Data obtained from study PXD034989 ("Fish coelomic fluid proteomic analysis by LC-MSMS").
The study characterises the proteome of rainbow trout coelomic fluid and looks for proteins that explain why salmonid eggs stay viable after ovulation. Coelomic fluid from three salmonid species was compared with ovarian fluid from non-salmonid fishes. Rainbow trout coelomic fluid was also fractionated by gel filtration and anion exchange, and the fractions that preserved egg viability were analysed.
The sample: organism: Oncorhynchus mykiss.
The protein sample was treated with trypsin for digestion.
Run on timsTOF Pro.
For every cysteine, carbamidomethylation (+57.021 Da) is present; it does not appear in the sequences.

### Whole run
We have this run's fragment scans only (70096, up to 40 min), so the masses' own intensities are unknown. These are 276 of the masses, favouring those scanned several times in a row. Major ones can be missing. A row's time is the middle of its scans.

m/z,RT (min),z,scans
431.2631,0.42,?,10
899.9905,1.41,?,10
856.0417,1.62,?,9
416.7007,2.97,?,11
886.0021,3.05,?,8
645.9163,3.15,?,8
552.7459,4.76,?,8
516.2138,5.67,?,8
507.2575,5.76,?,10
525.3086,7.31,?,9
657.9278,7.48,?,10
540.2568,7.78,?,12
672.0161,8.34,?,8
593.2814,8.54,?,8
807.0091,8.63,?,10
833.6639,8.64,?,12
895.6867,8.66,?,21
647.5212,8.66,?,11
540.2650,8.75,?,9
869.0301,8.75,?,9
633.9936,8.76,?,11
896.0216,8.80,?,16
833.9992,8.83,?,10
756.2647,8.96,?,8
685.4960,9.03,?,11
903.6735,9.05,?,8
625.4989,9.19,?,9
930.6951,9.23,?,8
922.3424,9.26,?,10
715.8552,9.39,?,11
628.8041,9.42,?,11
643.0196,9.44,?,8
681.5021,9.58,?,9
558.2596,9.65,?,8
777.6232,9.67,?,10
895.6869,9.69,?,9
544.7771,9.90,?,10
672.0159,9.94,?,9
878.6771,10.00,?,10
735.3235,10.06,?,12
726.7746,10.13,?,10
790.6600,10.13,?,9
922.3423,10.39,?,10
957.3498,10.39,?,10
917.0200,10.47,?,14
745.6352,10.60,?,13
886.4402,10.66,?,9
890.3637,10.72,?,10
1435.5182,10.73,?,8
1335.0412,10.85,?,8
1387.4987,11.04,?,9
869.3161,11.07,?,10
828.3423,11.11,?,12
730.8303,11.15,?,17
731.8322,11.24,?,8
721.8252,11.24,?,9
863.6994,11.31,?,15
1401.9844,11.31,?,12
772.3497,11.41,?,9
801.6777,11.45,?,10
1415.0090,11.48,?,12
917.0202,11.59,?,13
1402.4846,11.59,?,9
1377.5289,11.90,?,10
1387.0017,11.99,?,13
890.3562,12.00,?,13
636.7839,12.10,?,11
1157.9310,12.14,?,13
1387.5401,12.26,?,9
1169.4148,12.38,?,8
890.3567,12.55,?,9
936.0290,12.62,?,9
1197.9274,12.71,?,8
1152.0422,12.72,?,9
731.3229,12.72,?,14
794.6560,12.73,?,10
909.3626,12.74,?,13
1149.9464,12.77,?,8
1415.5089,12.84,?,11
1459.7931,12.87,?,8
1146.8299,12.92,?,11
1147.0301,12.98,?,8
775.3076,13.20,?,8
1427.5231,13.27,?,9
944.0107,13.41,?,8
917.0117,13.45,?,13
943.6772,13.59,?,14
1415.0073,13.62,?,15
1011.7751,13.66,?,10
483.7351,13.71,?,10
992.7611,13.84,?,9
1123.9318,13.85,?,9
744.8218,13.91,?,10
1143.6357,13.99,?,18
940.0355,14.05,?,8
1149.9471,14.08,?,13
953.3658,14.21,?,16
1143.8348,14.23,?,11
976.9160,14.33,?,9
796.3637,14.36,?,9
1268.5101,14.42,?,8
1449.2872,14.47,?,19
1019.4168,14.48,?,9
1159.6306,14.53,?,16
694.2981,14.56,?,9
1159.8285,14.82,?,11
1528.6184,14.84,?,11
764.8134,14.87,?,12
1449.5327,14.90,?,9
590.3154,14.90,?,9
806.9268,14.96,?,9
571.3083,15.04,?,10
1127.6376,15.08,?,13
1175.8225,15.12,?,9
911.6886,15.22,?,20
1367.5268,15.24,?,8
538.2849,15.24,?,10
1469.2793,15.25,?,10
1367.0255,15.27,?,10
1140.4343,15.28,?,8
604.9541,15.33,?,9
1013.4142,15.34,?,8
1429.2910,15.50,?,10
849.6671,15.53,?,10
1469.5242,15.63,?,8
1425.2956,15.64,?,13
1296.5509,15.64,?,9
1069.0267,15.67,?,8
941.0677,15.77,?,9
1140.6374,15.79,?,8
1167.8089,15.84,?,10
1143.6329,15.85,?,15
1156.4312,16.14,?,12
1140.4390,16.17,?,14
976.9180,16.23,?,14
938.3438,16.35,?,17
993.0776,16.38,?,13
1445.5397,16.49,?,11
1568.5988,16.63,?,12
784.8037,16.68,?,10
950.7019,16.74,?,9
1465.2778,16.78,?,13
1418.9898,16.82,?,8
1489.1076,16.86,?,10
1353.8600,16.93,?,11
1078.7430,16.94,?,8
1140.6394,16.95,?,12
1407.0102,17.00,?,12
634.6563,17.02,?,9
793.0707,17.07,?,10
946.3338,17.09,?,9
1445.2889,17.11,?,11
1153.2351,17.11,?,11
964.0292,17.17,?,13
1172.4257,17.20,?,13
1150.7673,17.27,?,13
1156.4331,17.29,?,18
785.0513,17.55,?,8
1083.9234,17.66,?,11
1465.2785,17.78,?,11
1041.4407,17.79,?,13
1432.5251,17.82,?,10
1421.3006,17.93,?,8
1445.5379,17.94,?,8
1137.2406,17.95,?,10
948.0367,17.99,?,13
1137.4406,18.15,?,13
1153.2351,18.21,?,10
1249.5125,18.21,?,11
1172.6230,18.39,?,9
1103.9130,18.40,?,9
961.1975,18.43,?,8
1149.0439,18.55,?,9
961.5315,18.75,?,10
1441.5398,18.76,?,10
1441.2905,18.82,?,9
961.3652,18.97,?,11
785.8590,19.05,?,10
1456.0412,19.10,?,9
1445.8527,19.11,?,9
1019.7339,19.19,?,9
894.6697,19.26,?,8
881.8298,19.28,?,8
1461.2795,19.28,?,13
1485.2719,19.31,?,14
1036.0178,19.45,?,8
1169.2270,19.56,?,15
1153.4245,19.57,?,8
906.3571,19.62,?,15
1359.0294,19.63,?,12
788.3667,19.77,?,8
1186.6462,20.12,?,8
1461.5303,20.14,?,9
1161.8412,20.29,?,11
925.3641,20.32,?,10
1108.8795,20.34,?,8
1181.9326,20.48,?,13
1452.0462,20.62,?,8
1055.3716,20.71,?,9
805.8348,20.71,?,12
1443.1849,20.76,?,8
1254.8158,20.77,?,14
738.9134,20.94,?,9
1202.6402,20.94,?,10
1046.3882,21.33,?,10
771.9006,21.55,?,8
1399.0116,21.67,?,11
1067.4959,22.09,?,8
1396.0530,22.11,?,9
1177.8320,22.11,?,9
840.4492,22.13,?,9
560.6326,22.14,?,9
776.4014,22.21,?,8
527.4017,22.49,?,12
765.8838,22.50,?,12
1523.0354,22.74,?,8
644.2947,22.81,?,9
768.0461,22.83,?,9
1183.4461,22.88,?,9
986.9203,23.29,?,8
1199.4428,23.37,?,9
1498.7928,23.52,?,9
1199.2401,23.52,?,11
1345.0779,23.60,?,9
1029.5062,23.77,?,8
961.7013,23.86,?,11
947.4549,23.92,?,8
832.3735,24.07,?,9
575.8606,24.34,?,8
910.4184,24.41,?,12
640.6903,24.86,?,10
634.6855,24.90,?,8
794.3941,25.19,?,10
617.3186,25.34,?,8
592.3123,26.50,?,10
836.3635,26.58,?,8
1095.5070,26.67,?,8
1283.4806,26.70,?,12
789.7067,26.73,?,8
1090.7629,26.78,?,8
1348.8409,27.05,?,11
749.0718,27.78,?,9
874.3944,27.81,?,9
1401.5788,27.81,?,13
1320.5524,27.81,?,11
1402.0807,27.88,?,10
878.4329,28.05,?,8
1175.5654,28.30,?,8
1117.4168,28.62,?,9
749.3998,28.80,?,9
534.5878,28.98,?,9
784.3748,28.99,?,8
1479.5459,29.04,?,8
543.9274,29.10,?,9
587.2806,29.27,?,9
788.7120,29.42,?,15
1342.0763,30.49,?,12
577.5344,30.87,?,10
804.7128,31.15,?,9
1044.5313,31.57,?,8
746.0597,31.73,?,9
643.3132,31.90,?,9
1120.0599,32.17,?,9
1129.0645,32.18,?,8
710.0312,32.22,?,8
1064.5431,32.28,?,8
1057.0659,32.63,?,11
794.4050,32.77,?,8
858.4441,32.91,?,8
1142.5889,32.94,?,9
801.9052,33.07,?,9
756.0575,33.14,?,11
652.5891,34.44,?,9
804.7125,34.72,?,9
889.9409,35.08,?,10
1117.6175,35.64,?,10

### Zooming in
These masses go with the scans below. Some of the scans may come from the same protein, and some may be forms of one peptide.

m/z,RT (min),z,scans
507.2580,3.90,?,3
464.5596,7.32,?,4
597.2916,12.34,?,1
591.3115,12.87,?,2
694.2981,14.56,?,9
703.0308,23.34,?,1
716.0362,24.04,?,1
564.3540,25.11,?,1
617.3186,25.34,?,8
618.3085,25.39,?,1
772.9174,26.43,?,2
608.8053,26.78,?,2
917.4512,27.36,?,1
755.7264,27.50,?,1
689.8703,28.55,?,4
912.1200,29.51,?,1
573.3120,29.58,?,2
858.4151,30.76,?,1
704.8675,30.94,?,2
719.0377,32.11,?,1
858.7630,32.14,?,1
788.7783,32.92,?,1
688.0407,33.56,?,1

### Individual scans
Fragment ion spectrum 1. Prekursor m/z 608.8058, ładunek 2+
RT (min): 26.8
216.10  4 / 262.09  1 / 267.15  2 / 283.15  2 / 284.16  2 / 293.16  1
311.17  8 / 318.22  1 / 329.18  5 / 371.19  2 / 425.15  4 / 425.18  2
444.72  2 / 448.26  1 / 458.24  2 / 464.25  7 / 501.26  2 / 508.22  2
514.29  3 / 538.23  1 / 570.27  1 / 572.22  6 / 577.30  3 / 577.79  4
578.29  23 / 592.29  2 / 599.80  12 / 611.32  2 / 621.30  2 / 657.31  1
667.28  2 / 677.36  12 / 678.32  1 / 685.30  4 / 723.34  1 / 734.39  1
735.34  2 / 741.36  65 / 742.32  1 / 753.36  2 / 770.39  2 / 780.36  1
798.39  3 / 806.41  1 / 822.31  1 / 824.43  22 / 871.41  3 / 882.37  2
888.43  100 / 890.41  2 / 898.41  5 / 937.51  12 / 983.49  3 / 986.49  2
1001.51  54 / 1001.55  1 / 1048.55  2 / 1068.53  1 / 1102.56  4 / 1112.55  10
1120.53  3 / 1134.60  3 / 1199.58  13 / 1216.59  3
What each peak is:
- 464.25: y4
- 578.29: y5 +N
- 741.36: y6 +Y
- 371.19: y6++
- 888.43: y7 +F
- 444.72: y7++
- 1001.51: y8 +L
- 501.26: y8++
- 1102.56: y9 +T
- 216.10: b2 +NT
- 329.18: b3 +L
- 753.36: b6 +FYN
- 514.29: y5-CH4SO
- 677.36: y6-CH4SO
- 824.43: y7-CH4SO
- 871.41: y7-NH3
- 937.51: y8-CH4SO
- 311.17: b3-H2O
- 458.24: b4-H2O
- 621.30: b5-H2O
- 735.34: b6-H2O
- 882.37: b7-H2O
- 599.80: prec-H2O++
- 1216.59: prec
- 262.09: internal-NM[Oxidation]
- 425.15: internal-YNM[Oxidation]
- 425.18: internal-FYN
- 538.23: internal-YNM[Oxidation]I
- 572.22: internal-FYNM[Oxidation]
Proposed peptide: NTLFYNM[Oxidation]IGK (0.99)

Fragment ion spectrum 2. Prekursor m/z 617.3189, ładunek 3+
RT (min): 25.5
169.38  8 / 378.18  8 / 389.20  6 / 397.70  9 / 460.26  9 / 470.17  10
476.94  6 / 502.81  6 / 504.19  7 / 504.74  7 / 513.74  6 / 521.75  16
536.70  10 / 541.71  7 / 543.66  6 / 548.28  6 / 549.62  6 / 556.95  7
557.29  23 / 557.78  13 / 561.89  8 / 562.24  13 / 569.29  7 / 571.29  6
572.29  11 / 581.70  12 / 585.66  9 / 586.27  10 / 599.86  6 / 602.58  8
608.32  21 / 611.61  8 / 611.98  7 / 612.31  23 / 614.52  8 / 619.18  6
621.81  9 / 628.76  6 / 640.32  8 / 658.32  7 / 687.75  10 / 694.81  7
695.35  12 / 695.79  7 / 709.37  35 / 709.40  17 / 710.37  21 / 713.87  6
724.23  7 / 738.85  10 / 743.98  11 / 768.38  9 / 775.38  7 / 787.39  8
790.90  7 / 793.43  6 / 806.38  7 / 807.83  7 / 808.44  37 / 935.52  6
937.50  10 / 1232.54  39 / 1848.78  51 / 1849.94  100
What each peak is:
- 709.40: y6
- 808.44: y7 +V
- 521.75: b9++
- 571.29: b10++ +V
- 621.81: b11++ +T
- 738.85: b13++ +AY
- 460.26: y8-NH3++
- 548.28: b5-NH3
- 1849.94: prec
Proposed peptide: ADHKIEGYQVTAYLNK (0.90)

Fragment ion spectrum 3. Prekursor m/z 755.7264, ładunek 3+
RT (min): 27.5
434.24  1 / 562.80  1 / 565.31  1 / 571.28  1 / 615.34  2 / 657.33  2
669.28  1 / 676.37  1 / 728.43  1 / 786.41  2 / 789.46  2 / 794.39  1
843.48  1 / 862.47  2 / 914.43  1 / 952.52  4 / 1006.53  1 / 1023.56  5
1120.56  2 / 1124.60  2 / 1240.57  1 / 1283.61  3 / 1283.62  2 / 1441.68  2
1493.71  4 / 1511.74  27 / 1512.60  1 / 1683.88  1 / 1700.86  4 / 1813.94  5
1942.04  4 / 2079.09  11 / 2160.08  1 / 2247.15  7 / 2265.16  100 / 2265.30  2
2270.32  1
What each peak is:
- 434.24: y4
- 676.37: y6 +NK
- 789.46: y7 +L
- 952.52: y8 +Y
- 1023.56: y9 +A
- 1124.60: y10 +T
- 562.80: y10++
- 786.41: y14++
- 1700.86: y15 +E
- 1813.94: y16 +I
- 1942.04: y17 +K
- 2079.09: y18 +H
- 565.31: b5
- 914.43: b8 +EGY
- 571.28: b10++ +QV
- 657.33: b12++ +TA
- 1006.53: y9-NH3
- 2265.16: prec
Proposed peptide: ADHKIEGYQVTAYLNKATSR (0.99)

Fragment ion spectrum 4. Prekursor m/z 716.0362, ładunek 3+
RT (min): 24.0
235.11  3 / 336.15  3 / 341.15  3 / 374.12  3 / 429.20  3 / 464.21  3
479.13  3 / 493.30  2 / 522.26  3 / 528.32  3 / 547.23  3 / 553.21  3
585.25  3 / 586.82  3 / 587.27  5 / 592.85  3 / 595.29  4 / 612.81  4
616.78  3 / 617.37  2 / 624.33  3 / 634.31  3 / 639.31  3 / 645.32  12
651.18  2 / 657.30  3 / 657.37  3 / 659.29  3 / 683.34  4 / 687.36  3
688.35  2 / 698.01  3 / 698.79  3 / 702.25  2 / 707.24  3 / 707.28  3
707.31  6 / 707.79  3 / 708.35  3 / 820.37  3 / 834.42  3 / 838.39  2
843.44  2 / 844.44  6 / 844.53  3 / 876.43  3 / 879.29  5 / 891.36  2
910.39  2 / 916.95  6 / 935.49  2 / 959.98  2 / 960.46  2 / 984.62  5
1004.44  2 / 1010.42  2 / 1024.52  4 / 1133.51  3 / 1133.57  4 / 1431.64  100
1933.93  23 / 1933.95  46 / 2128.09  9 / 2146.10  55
What each peak is:
- 984.62: y9
- 528.32: y10++ +A
- 592.85: y11++ +E
- 657.37: y12++ +E
- 843.44: y15++ +NEE
- 916.95: y16++ +M[Oxidation]
- 1933.95: y17 +T
- 645.32: y17+++
- 834.42: y15-H2O++
- 2146.10: prec
Proposed peptide: VITM[Oxidation]NEEEEAPEGKTVLLK (0.90)

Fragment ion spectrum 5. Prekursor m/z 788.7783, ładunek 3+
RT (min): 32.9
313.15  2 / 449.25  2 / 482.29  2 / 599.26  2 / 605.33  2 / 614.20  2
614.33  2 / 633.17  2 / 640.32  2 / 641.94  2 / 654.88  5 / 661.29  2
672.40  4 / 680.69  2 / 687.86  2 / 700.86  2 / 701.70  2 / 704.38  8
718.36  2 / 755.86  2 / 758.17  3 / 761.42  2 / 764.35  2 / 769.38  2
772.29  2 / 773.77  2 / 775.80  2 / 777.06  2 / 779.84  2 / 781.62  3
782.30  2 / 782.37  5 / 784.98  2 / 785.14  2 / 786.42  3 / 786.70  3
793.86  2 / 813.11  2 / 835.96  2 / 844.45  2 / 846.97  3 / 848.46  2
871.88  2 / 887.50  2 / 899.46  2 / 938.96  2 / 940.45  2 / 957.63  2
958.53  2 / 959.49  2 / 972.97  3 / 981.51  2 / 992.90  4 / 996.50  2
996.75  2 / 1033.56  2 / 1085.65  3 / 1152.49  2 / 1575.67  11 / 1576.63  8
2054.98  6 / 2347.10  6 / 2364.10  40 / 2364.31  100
What each peak is:
- 672.40: y6
- 614.33: y13++
- 687.86: y14++ +F
- 704.38: b14++
- 846.97: b17++ +ADV
- 605.33: y13-H2O++
- 482.29: b5-NH3
- 959.49: b19-NH3++
Proposed peptide: TVVAKARTYFAGAAADVLEVGVR (0.60); or something else (0.40)

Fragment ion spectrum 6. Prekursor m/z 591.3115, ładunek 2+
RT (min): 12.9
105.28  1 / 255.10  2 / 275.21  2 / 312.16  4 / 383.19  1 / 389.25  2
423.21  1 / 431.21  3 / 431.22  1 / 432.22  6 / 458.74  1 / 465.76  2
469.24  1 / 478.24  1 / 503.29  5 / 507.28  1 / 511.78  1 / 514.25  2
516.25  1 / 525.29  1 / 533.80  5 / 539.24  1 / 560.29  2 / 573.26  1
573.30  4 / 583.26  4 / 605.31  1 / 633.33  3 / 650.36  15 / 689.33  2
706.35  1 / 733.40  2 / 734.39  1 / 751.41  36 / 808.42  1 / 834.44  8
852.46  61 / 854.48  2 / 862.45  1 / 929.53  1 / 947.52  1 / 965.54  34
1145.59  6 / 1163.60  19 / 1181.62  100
What each peak is:
- 275.21: y2 +KK
- 389.25: y3 +N
- 503.29: y4 +N
- 650.36: y5 +F
- 751.41: y6 +T
- 852.46: y7 +T
- 965.54: y8 +L
- 533.80: y9++ +T
- 431.21: b4
- 633.33: y5-NH3
- 733.40: y6-H2O
- 734.39: y6-NH3
- 834.44: y7-H2O
- 947.52: y8-H2O
- 525.29: y9-NH3++
- 312.16: b3-H2O
- 514.25: b5-H2O
- 1181.62: prec
Proposed peptide: DTLTTFNNKK (0.99)

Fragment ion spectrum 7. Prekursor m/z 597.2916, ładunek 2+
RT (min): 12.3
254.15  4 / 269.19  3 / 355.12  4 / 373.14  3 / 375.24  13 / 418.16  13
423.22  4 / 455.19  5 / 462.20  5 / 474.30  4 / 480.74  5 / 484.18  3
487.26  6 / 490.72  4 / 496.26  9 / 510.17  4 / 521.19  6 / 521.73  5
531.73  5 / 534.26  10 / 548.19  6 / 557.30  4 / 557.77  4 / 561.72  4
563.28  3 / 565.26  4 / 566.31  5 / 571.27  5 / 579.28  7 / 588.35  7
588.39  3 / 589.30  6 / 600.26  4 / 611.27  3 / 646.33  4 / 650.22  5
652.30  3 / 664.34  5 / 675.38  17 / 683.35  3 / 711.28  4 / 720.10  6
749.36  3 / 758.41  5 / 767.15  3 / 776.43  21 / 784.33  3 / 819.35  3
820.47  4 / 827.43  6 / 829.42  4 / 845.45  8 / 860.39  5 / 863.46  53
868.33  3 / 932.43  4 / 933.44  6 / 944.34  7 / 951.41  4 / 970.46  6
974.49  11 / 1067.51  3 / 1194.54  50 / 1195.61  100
What each peak is:
- 375.24: y3 +ISR
- 588.35: y5 +NV
- 675.38: y6 +S
- 776.43: y7 +T
- 863.46: y8 +S
- 496.26: y9++ +Q
- 418.16: b4
- 819.35: b8
- 932.43: b9 +I
- 758.41: y7-H2O
- 845.45: y8-H2O
- 423.22: y8-H2O++
- 974.49: y9-NH3
- 487.26: y9-H2O++
Proposed peptide: DSQSTSNVISR (0.99)

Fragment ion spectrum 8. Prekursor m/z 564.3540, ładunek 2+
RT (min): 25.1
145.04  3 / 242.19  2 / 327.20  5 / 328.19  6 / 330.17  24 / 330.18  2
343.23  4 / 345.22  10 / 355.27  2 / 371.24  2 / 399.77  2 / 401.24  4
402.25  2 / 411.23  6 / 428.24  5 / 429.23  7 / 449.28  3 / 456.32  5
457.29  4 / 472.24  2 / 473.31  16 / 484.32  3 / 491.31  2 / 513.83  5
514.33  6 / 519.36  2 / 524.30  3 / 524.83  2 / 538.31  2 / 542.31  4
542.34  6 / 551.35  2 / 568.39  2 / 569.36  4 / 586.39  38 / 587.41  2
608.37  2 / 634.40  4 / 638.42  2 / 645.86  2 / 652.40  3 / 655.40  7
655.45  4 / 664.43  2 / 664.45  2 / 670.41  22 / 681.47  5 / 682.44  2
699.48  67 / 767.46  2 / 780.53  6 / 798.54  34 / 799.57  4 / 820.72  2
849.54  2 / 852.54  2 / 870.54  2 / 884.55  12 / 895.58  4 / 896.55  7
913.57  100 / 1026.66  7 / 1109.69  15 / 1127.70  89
What each peak is:
- 345.22: y3 +TPK
- 473.31: y4 +K
- 586.39: y5 +L
- 699.48: y6 +I
- 798.54: y7 +V
- 399.77: y7++
- 913.57: y8 +D
- 457.29: y8++
- 1026.66: y9 +L
- 513.83: y9++
- 330.17: b3 +TLD
- 429.23: b4 +V
- 542.31: b5 +I
- 655.40: b6 +L
- 884.55: b8 +KT
- 491.31: b9++ +P
- 327.20: y3-H2O
- 328.19: y3-NH3
- 568.39: y5-H2O
- 569.36: y5-NH3
- 681.47: y6-H2O
- 682.44: y6-NH3
- 780.53: y7-H2O
- 895.58: y8-H2O
- 896.55: y8-NH3
- 411.23: b4-H2O
- 524.30: b5-H2O
- 1127.70: prec
- 242.19: internal-LK
- 343.23: internal-LKT
- 355.27: internal-ILK
- 456.32: internal-ILKT
- 514.33: y9++ iso1
Proposed peptide: TLDVILKTPK (0.99)

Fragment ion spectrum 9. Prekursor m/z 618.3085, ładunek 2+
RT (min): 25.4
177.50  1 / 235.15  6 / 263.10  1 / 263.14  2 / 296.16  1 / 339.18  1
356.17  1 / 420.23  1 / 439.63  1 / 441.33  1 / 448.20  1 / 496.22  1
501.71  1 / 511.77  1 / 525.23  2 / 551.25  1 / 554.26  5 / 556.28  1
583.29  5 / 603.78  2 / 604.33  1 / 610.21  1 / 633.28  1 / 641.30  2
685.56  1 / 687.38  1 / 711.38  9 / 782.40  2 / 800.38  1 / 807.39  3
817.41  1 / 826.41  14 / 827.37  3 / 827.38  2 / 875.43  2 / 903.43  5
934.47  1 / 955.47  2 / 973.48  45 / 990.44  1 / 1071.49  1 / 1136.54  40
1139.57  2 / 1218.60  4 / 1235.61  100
What each peak is:
- 583.29: y4
- 711.38: y5 +K
- 826.41: y6 +D
- 973.48: y7 +F
- 1136.54: y8 +Y
- 263.14: b2 +VY
- 525.23: b4 +FD
- 903.43: b7 +KYS
- 955.47: y7-H2O
- 1071.49: b8-H2O
- 235.15: a2
- 875.43: a7
- 1235.61: prec
Proposed peptide: VYFDKYSWK (0.99)

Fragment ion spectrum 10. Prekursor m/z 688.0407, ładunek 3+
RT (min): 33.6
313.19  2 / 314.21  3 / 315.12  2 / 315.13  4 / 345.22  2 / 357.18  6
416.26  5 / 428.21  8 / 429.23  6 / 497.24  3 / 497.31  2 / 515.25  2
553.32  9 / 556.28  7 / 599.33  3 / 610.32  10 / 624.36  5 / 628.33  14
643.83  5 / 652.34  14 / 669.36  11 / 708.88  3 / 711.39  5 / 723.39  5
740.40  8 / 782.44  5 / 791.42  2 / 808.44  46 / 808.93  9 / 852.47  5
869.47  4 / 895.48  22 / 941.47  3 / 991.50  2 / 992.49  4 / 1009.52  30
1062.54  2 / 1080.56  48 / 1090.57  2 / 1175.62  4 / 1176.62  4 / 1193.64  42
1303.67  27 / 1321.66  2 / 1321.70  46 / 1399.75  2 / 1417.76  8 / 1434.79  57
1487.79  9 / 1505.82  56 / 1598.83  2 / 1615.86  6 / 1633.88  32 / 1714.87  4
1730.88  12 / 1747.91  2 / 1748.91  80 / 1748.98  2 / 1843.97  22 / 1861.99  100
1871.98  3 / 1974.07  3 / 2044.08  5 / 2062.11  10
What each peak is:
- 345.22: y3 +LGR
- 416.26: y4 +A
- 553.32: y5 +H
- 624.36: y6 +A
- 711.39: y7 +S
- 808.44: y8 +P
- 895.48: y9 +S
- 1009.52: y10 +N
- 1080.56: y11 +A
- 1193.64: y12 +L
- 1321.70: y13 +Q
- 1434.79: y14 +L
- 1505.82: y15 +A
- 1633.88: y16 +Q
- 1748.91: y17 +D
- 1861.99: y18 +I
- 314.21: b3 +SII
- 429.23: b4 +D
- 628.33: b6 +QA
- 869.47: b8 +LQ
- 791.42: y8-NH3
- 992.49: y10-NH3
- 1062.54: y11-H2O
- 1175.62: y12-H2O
- 1176.62: y12-NH3
- 1417.76: y14-NH3
- 1615.86: y16-H2O
- 808.93: y16-NH3++
- 1730.88: y17-H2O
- 1843.97: y18-H2O
- 610.32: b6-H2O
- 2062.11: prec
- 313.19: internal-QAL
- 315.13: internal-DQA
- 357.18: internal-IDQ
- 428.21: internal-IDQA
Proposed peptide: SIIDQALQLANSPSAHALGR (0.99)

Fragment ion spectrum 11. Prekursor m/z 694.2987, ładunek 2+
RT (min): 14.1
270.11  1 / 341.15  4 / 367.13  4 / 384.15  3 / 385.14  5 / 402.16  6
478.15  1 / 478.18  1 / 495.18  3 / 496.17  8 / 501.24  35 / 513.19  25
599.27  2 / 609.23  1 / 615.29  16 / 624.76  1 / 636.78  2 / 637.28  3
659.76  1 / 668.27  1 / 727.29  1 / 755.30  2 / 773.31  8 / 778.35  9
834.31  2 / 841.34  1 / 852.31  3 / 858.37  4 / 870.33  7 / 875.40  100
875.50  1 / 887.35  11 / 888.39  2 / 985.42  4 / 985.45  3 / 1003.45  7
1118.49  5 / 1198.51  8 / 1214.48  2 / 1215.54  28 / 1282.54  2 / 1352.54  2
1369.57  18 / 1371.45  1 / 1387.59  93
What each peak is:
- 501.24: y4
- 615.29: y5 +N
- 778.35: y6 +Y
- 875.40: y7 +P
- 1003.45: y8 +Q
- 1118.49: y9 +D
- 1215.54: y10 +P
- 636.78: y11++ +G
- 270.11: b3 +DGP
- 385.14: b4 +D
- 513.19: b5 +Q
- 773.31: b7 +PY
- 887.35: b8 +N
- 858.37: y7-NH3
- 985.45: y8-H2O
- 1198.51: y10-NH3
- 599.27: y10-H2O++
- 367.13: b4-H2O
- 495.18: b5-H2O
- 496.17: b5-NH3
- 755.30: b7-H2O
- 870.33: b8-NH3
- 1387.59: prec
- 341.15: internal-PDQ
Proposed peptide: DGPDQPYNPNDR (0.99)

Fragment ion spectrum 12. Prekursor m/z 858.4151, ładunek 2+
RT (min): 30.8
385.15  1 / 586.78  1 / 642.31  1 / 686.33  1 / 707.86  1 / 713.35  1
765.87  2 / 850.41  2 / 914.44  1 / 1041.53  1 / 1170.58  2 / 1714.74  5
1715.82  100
What each peak is:
- 642.31: y5
- 713.35: y6 +A
- 1041.53: y9 +KAE
- 1170.58: y10 +E
- 707.86: y12++ +LM
- 1715.82: prec
Proposed peptide: SVDLMEKAEAHVACR (0.90)

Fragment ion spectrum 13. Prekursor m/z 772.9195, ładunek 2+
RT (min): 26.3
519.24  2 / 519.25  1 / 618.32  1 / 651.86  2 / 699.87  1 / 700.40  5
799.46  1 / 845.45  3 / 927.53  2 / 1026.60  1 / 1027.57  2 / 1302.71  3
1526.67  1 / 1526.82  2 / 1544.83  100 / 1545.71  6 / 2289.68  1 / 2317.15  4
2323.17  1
What each peak is:
- 700.40: y7
- 799.46: y8 +V
- 927.53: y9 +Q
- 1026.60: y10 +V
- 1302.71: y12 +FE
- 651.86: y12++
- 519.24: b4
- 618.32: b5 +V
- 845.45: b7 +QV
- 699.87: b13++
- 1544.83: prec
Proposed peptide: LEFEVQVGPKAAEK (0.90)

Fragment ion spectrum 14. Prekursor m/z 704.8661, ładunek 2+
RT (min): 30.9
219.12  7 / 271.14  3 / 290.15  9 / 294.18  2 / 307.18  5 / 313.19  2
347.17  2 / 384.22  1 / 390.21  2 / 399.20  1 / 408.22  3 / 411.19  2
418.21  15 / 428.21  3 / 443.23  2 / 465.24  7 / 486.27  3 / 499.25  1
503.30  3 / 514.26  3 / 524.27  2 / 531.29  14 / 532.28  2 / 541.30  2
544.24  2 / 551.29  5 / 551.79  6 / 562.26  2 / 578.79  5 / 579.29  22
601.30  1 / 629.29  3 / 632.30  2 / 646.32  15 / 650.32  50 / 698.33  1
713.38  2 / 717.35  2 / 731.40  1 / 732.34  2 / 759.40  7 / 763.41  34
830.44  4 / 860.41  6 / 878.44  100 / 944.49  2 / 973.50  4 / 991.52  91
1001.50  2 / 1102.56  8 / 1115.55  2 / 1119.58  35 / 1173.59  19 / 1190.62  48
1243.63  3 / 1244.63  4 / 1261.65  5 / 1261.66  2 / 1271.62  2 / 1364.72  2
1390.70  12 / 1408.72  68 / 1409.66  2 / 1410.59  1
What each peak is:
- 294.18: y2 +FK
- 408.22: y3 +N
- 465.24: y4 +G
- 579.29: y5 +N
- 650.32: y6 +A
- 763.41: y7 +I
- 878.44: y8 +D
- 991.52: y9 +L
- 1119.58: y10 +Q
- 1190.62: y11 +A
- 1261.65: y12 +A
- 219.12: b2 +FA
- 290.15: b3 +A
- 418.21: b4 +Q
- 531.29: b5 +L
- 646.32: b6 +D
- 759.40: b7 +I
- 830.44: b8 +A
- 944.49: b9 +N
- 1001.50: b10 +G
- 1115.55: b11 +N
- 390.21: y3-H2O
- 562.26: y5-NH3
- 973.50: y9-H2O
- 1102.56: y10-NH3
- 551.29: y10-H2O++
- 551.79: y10-NH3++
- 1173.59: y11-NH3
- 1243.63: y12-H2O
- 514.26: b5-NH3
- 629.29: b6-NH3
- 503.30: a5
- 731.40: a7
- 1408.72: prec
- 271.14: internal-AAQ
- 313.19: internal-AQL
- 384.22: internal-AAQL
- 428.21: internal-AQLD
- 1244.63: y12-H2O iso1
Proposed peptide: FAAQLDIANGNFK (0.99)

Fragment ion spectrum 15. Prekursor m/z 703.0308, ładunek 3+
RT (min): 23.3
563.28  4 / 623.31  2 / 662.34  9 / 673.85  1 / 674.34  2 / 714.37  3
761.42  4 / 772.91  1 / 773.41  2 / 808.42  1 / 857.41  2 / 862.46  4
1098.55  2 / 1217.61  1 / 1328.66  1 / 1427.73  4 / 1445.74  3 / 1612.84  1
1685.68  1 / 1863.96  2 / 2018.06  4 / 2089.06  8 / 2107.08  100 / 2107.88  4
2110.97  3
What each peak is:
- 563.28: y5
- 662.34: y6 +V
- 761.42: y7 +V
- 862.46: y8 +T
- 1863.96: y16
- 857.41: b7
- 1098.55: b9 +IQ
- 623.31: b10++ +F
- 673.85: b11++ +T
- 1445.74: b12 +V
- 772.91: b13++ +V
- 808.42: b14++ +A
- 1328.66: b11-H2O
- 1427.73: b12-H2O
- 714.37: b12-H2O++
- 2107.08: prec
- 773.41: b13++ iso1
Proposed peptide: DKNNEKQIQFTVVATSER (0.90)

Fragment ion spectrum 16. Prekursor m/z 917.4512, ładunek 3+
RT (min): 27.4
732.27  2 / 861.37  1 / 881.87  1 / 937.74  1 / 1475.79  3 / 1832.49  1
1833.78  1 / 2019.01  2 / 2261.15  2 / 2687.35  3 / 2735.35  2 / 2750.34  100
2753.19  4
What each peak is:
- 1475.79: y13
- 2019.01: y18
- 2261.15: y20 +EI
- 2750.34: prec
Proposed peptide: VNEM[Oxidation]EISNDNLPYKDPSGSIKIDR (0.60); or something else (0.40)

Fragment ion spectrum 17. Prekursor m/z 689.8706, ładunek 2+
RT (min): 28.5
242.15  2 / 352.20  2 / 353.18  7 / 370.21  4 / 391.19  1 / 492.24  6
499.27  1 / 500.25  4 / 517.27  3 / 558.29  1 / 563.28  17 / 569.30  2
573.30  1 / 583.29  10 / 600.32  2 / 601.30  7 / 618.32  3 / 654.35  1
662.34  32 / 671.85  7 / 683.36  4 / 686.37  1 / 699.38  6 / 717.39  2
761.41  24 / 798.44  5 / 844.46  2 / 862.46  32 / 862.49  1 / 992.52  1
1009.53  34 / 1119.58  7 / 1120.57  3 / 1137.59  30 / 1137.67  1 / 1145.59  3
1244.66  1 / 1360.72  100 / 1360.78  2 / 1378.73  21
Compared with scan 15, the neutral mass is about 728.34 Da lighter. The peaks in common include that scan's y5, y6, y7 and y8. Moved by the same mass: scan 15's b9 to 370.21 (b3 here), b12 to 717.39 (b6 here).
What each peak is:
- 391.19: y3 +SER
- 492.24: y4 +T
- 563.28: y5 +A
- 662.34: y6 +V
- 761.41: y7 +V
- 862.46: y8 +T
- 1009.53: y9 +F
- 1137.59: y10 +Q
- 569.30: y10++
- 242.15: b2 +QI
- 370.21: b3 +Q
- 517.27: b4 +F
- 618.32: b5 +T
- 717.39: b6 +V
- 844.46: y8-H2O
- 1119.58: y10-H2O
- 1120.57: y10-NH3
- 352.20: b3-H2O
- 353.18: b3-NH3
- 499.27: b4-H2O
- 500.25: b4-NH3
- 600.32: b5-H2O
- 601.30: b5-NH3
- 699.38: b6-H2O
- 1378.73: prec
Proposed peptide: QIQFTVVATSER (0.99)

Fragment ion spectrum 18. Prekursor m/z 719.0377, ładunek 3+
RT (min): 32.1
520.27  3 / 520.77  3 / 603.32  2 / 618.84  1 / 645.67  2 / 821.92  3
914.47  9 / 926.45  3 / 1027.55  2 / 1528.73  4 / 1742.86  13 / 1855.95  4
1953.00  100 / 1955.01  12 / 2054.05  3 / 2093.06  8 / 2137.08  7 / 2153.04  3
What each peak is:
- 603.32: y5
- 914.47: y8 +PVD
- 1027.55: y9 +L
- 1528.73: y13
- 1742.86: y15 +TI
- 1855.95: y16 +I
- 1953.00: y17 +P
- 2054.05: y18 +T
Proposed peptide: TTPITIGFHCLPVDSNLNR (0.90)

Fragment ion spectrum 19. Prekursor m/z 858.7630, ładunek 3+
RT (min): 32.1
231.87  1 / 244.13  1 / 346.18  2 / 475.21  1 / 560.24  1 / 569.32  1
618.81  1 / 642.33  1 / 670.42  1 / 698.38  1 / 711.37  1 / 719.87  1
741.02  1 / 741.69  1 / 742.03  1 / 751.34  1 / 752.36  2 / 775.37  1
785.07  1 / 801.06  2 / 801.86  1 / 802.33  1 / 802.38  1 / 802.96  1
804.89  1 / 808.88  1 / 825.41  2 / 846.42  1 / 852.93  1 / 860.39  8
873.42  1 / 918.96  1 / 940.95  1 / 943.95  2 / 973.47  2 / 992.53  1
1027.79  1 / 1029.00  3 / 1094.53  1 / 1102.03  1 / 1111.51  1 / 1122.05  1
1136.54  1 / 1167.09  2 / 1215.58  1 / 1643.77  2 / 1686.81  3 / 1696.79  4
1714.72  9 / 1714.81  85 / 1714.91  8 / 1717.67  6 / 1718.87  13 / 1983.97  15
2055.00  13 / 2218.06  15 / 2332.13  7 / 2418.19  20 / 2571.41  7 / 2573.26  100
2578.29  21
Against scan 9, the neutral mass is about 1338.66 Da heavier. Shared peaks include scan 9's y5, y7 and y8.
What each peak is:
- 711.37: y5
- 973.47: y7 +FD
- 1136.54: y8 +Y
- 943.95: y15++
- 1983.97: y16 +P
- 2055.00: y17 +A
- 2218.06: y18 +Y
- 2418.19: y20 +SL
- 244.13: b3 +GVS
- 719.87: b14++
Proposed peptide: GVSLYAPSHGLQEVYFDKYSWK (0.90)

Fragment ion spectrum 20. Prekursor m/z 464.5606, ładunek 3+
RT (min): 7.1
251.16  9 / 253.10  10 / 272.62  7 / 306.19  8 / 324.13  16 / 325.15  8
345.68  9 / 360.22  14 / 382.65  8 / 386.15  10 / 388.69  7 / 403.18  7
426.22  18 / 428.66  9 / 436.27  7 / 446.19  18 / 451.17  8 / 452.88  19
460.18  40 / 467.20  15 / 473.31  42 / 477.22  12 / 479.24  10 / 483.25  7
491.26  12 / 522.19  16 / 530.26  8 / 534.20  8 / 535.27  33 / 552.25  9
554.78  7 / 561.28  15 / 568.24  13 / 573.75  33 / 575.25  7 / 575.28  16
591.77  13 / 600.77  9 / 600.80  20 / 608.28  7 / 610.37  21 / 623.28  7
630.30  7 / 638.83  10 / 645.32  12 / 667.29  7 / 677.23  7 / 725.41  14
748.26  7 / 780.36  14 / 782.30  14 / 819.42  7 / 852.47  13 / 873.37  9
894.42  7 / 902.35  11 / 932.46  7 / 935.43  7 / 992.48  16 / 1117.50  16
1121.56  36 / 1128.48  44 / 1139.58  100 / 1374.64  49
What each peak is:
- 360.22: y3 +NVK
- 473.31: y4 +I
- 610.37: y5 +H
- 852.47: y7 +QN
- 491.26: y8++ +E
- 1139.58: y10 +AS
- 638.83: y11++ +H
- 426.22: y11+++
- 253.10: b2 +DH
- 324.13: b3 +A
- 782.30: b7
- 460.18: b8++ +H
- 573.75: b10++ +IN
- 623.28: b11++ +V
- 1121.56: y10-H2O
- 561.28: y10-H2O++
- 630.30: y11-NH3++
- 522.19: b5-H2O
- 382.65: b7-H2O++
- 902.35: b8-NH3
- 451.17: b8-H2O++
- 1128.48: b10-H2O
- 479.24: internal-NHIN
Proposed peptide: DHASEQNHINVK (0.99)

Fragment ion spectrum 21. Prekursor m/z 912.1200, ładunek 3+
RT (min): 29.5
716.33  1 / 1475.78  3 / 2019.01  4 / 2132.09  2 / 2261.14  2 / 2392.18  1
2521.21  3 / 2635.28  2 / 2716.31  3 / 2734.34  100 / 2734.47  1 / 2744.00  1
What each peak is:
- 1475.78: y13
- 2019.01: y18
- 2132.09: y19 +I
- 2261.14: y20 +E
- 2392.18: y21 +M
- 2521.21: y22 +E
- 2635.28: y23 +N
- 716.33: b6
- 2734.34: prec
Proposed peptide: VNEMEISNDNLPYKDPSGSIKIDR (0.90)

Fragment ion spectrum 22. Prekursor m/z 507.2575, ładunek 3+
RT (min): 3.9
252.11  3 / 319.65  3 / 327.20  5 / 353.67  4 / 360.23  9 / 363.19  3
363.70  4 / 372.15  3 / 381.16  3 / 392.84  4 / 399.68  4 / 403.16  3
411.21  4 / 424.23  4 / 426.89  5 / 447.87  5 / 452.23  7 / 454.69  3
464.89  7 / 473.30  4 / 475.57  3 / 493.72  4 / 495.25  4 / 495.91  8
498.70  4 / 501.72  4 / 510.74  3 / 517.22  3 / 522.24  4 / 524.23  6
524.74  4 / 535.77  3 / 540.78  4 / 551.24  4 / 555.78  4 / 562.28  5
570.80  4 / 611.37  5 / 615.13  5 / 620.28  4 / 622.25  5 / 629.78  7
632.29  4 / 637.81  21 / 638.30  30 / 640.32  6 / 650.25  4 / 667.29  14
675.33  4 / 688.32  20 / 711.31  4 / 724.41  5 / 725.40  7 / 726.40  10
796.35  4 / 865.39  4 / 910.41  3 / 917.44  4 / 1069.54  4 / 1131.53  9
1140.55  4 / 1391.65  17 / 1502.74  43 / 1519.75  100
Compared with scan 20, the neutral mass is about 128.09 Da heavier. Recurring here: scan 20's y3. Shifted by that mass, divided by the ion's charge: that scan's b3 to 452.23 (b4 here), b7 to 910.41 (b8 here), b8++ to 524.23 (b9++ here), b10++ to 637.81 (b11++ here).
What each peak is:
- 360.23: y3 +NVK
- 724.41: y6 +NHI
- 1391.65: y12
- 452.23: b4
- 796.35: b7 +SEQ
- 910.41: b8 +N
- 524.23: b9++ +H
- 637.81: b11++ +IN
- 522.24: b5-NH3
- 424.23: a4
- 1519.75: prec
Proposed peptide: KDHASEQNHINVK (0.98)

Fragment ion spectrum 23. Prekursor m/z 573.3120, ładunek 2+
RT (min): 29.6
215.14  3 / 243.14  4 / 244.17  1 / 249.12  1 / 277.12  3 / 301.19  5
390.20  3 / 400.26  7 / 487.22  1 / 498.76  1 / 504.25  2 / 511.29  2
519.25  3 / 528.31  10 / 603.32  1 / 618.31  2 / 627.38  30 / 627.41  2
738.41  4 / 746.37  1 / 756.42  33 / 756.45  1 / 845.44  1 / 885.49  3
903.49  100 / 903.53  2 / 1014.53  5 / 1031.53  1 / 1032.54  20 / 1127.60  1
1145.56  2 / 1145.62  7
Against scan 13, this peptide measures about 399.21 Da lighter. The peaks in common include that scan's b4, b5 and b7. Moved by the same mass: scan 13's y7 to 301.19 (y3 here), y8 to 400.26 (y4 here), y9 to 528.31 (y5 here), y10 to 627.38 (y6 here), y12 to 903.49 (y8 here).
What each peak is:
- 244.17: y2 +PK
- 301.19: y3 +G
- 400.26: y4 +V
- 528.31: y5 +Q
- 627.38: y6 +V
- 756.42: y7 +E
- 903.49: y8 +F
- 1032.54: y9 +E
- 243.14: b2 +LE
- 390.20: b3 +F
- 519.25: b4 +E
- 618.31: b5 +V
- 746.37: b6 +Q
- 845.44: b7 +V
- 511.29: y5-NH3
- 738.41: y7-H2O
- 885.49: y8-H2O
- 1014.53: y9-H2O
- 215.14: a2
- 1145.62: prec
- 249.12: internal-EF-CO
- 277.12: internal-EF
- 504.25: internal-FEVQ
Proposed peptide: LEFEVQVGPK (0.99)

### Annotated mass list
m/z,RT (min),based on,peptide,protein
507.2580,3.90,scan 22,KDHASEQNHINVK,vtg1
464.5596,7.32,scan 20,DHASEQNHINVK,vtg1
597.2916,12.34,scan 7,DSQSTSNVISR,vtg1
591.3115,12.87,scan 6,DTLTTFNNKK,vtg1
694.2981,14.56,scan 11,DGPDQPYNPNDR,vtg1
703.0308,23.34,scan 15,DKNNEKQIQFTVVATSER,vtg1
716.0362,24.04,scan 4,VITM[Oxidation]NEEEEAPEGKTVLLK,vtg1
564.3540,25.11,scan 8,TLDVILKTPK,vtg1
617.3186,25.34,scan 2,ADHKIEGYQVTAYLNK,vtg1
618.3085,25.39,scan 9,VYFDKYSWK,vtg1
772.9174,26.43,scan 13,LEFEVQVGPKAAEK,vtg1
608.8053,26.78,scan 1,NTLFYNM[Oxidation]IGK,vtg1
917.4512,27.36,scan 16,VNEM[Oxidation]EISNDNLPYKDPSGSIKIDR (uncertain),"vtg1, if the peptide is right"
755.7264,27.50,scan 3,ADHKIEGYQVTAYLNKATSR,vtg1
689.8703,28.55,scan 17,QIQFTVVATSER,vtg1
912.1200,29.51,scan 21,VNEMEISNDNLPYKDPSGSIKIDR,vtg1
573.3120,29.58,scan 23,LEFEVQVGPK,vtg1
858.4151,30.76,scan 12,SVDLMEKAEAHVACR,vtg1
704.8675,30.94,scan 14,FAAQLDIANGNFK,vtg1
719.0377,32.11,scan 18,TTPITIGFHCLPVDSNLNR,vtg1
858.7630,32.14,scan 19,GVSLYAPSHGLQEVYFDKYSWK,vtg1
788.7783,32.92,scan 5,TVVAKARTYFAGAAADVLEVGVR (uncertain),"vtg1, if the peptide is right"
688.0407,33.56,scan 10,SIIDQALQLANSPSAHALGR,vtg1

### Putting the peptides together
- Scans 1, 2, 3, 4, 6, 7, 8, 9, 10, 11, 12, 13, 14, 15, 17, 18, 19, 20, 21, 22 and 23: 21 peptides of Vitellogenin (vtg1, Q92093, Oncorhynchus mykiss). These scans cover residues 746-765, 881-893, 1015-1024, 1043-1056, 1060-1078, 1134-1145, 1153-1163, 1198-1217, 1319-1346, 1396-1405, 1434-1446, 1465-1488, 1492-1513, 1610-1628 and 1639-1653 of its 1659 residues. Scans 5 and 16 may belong here too.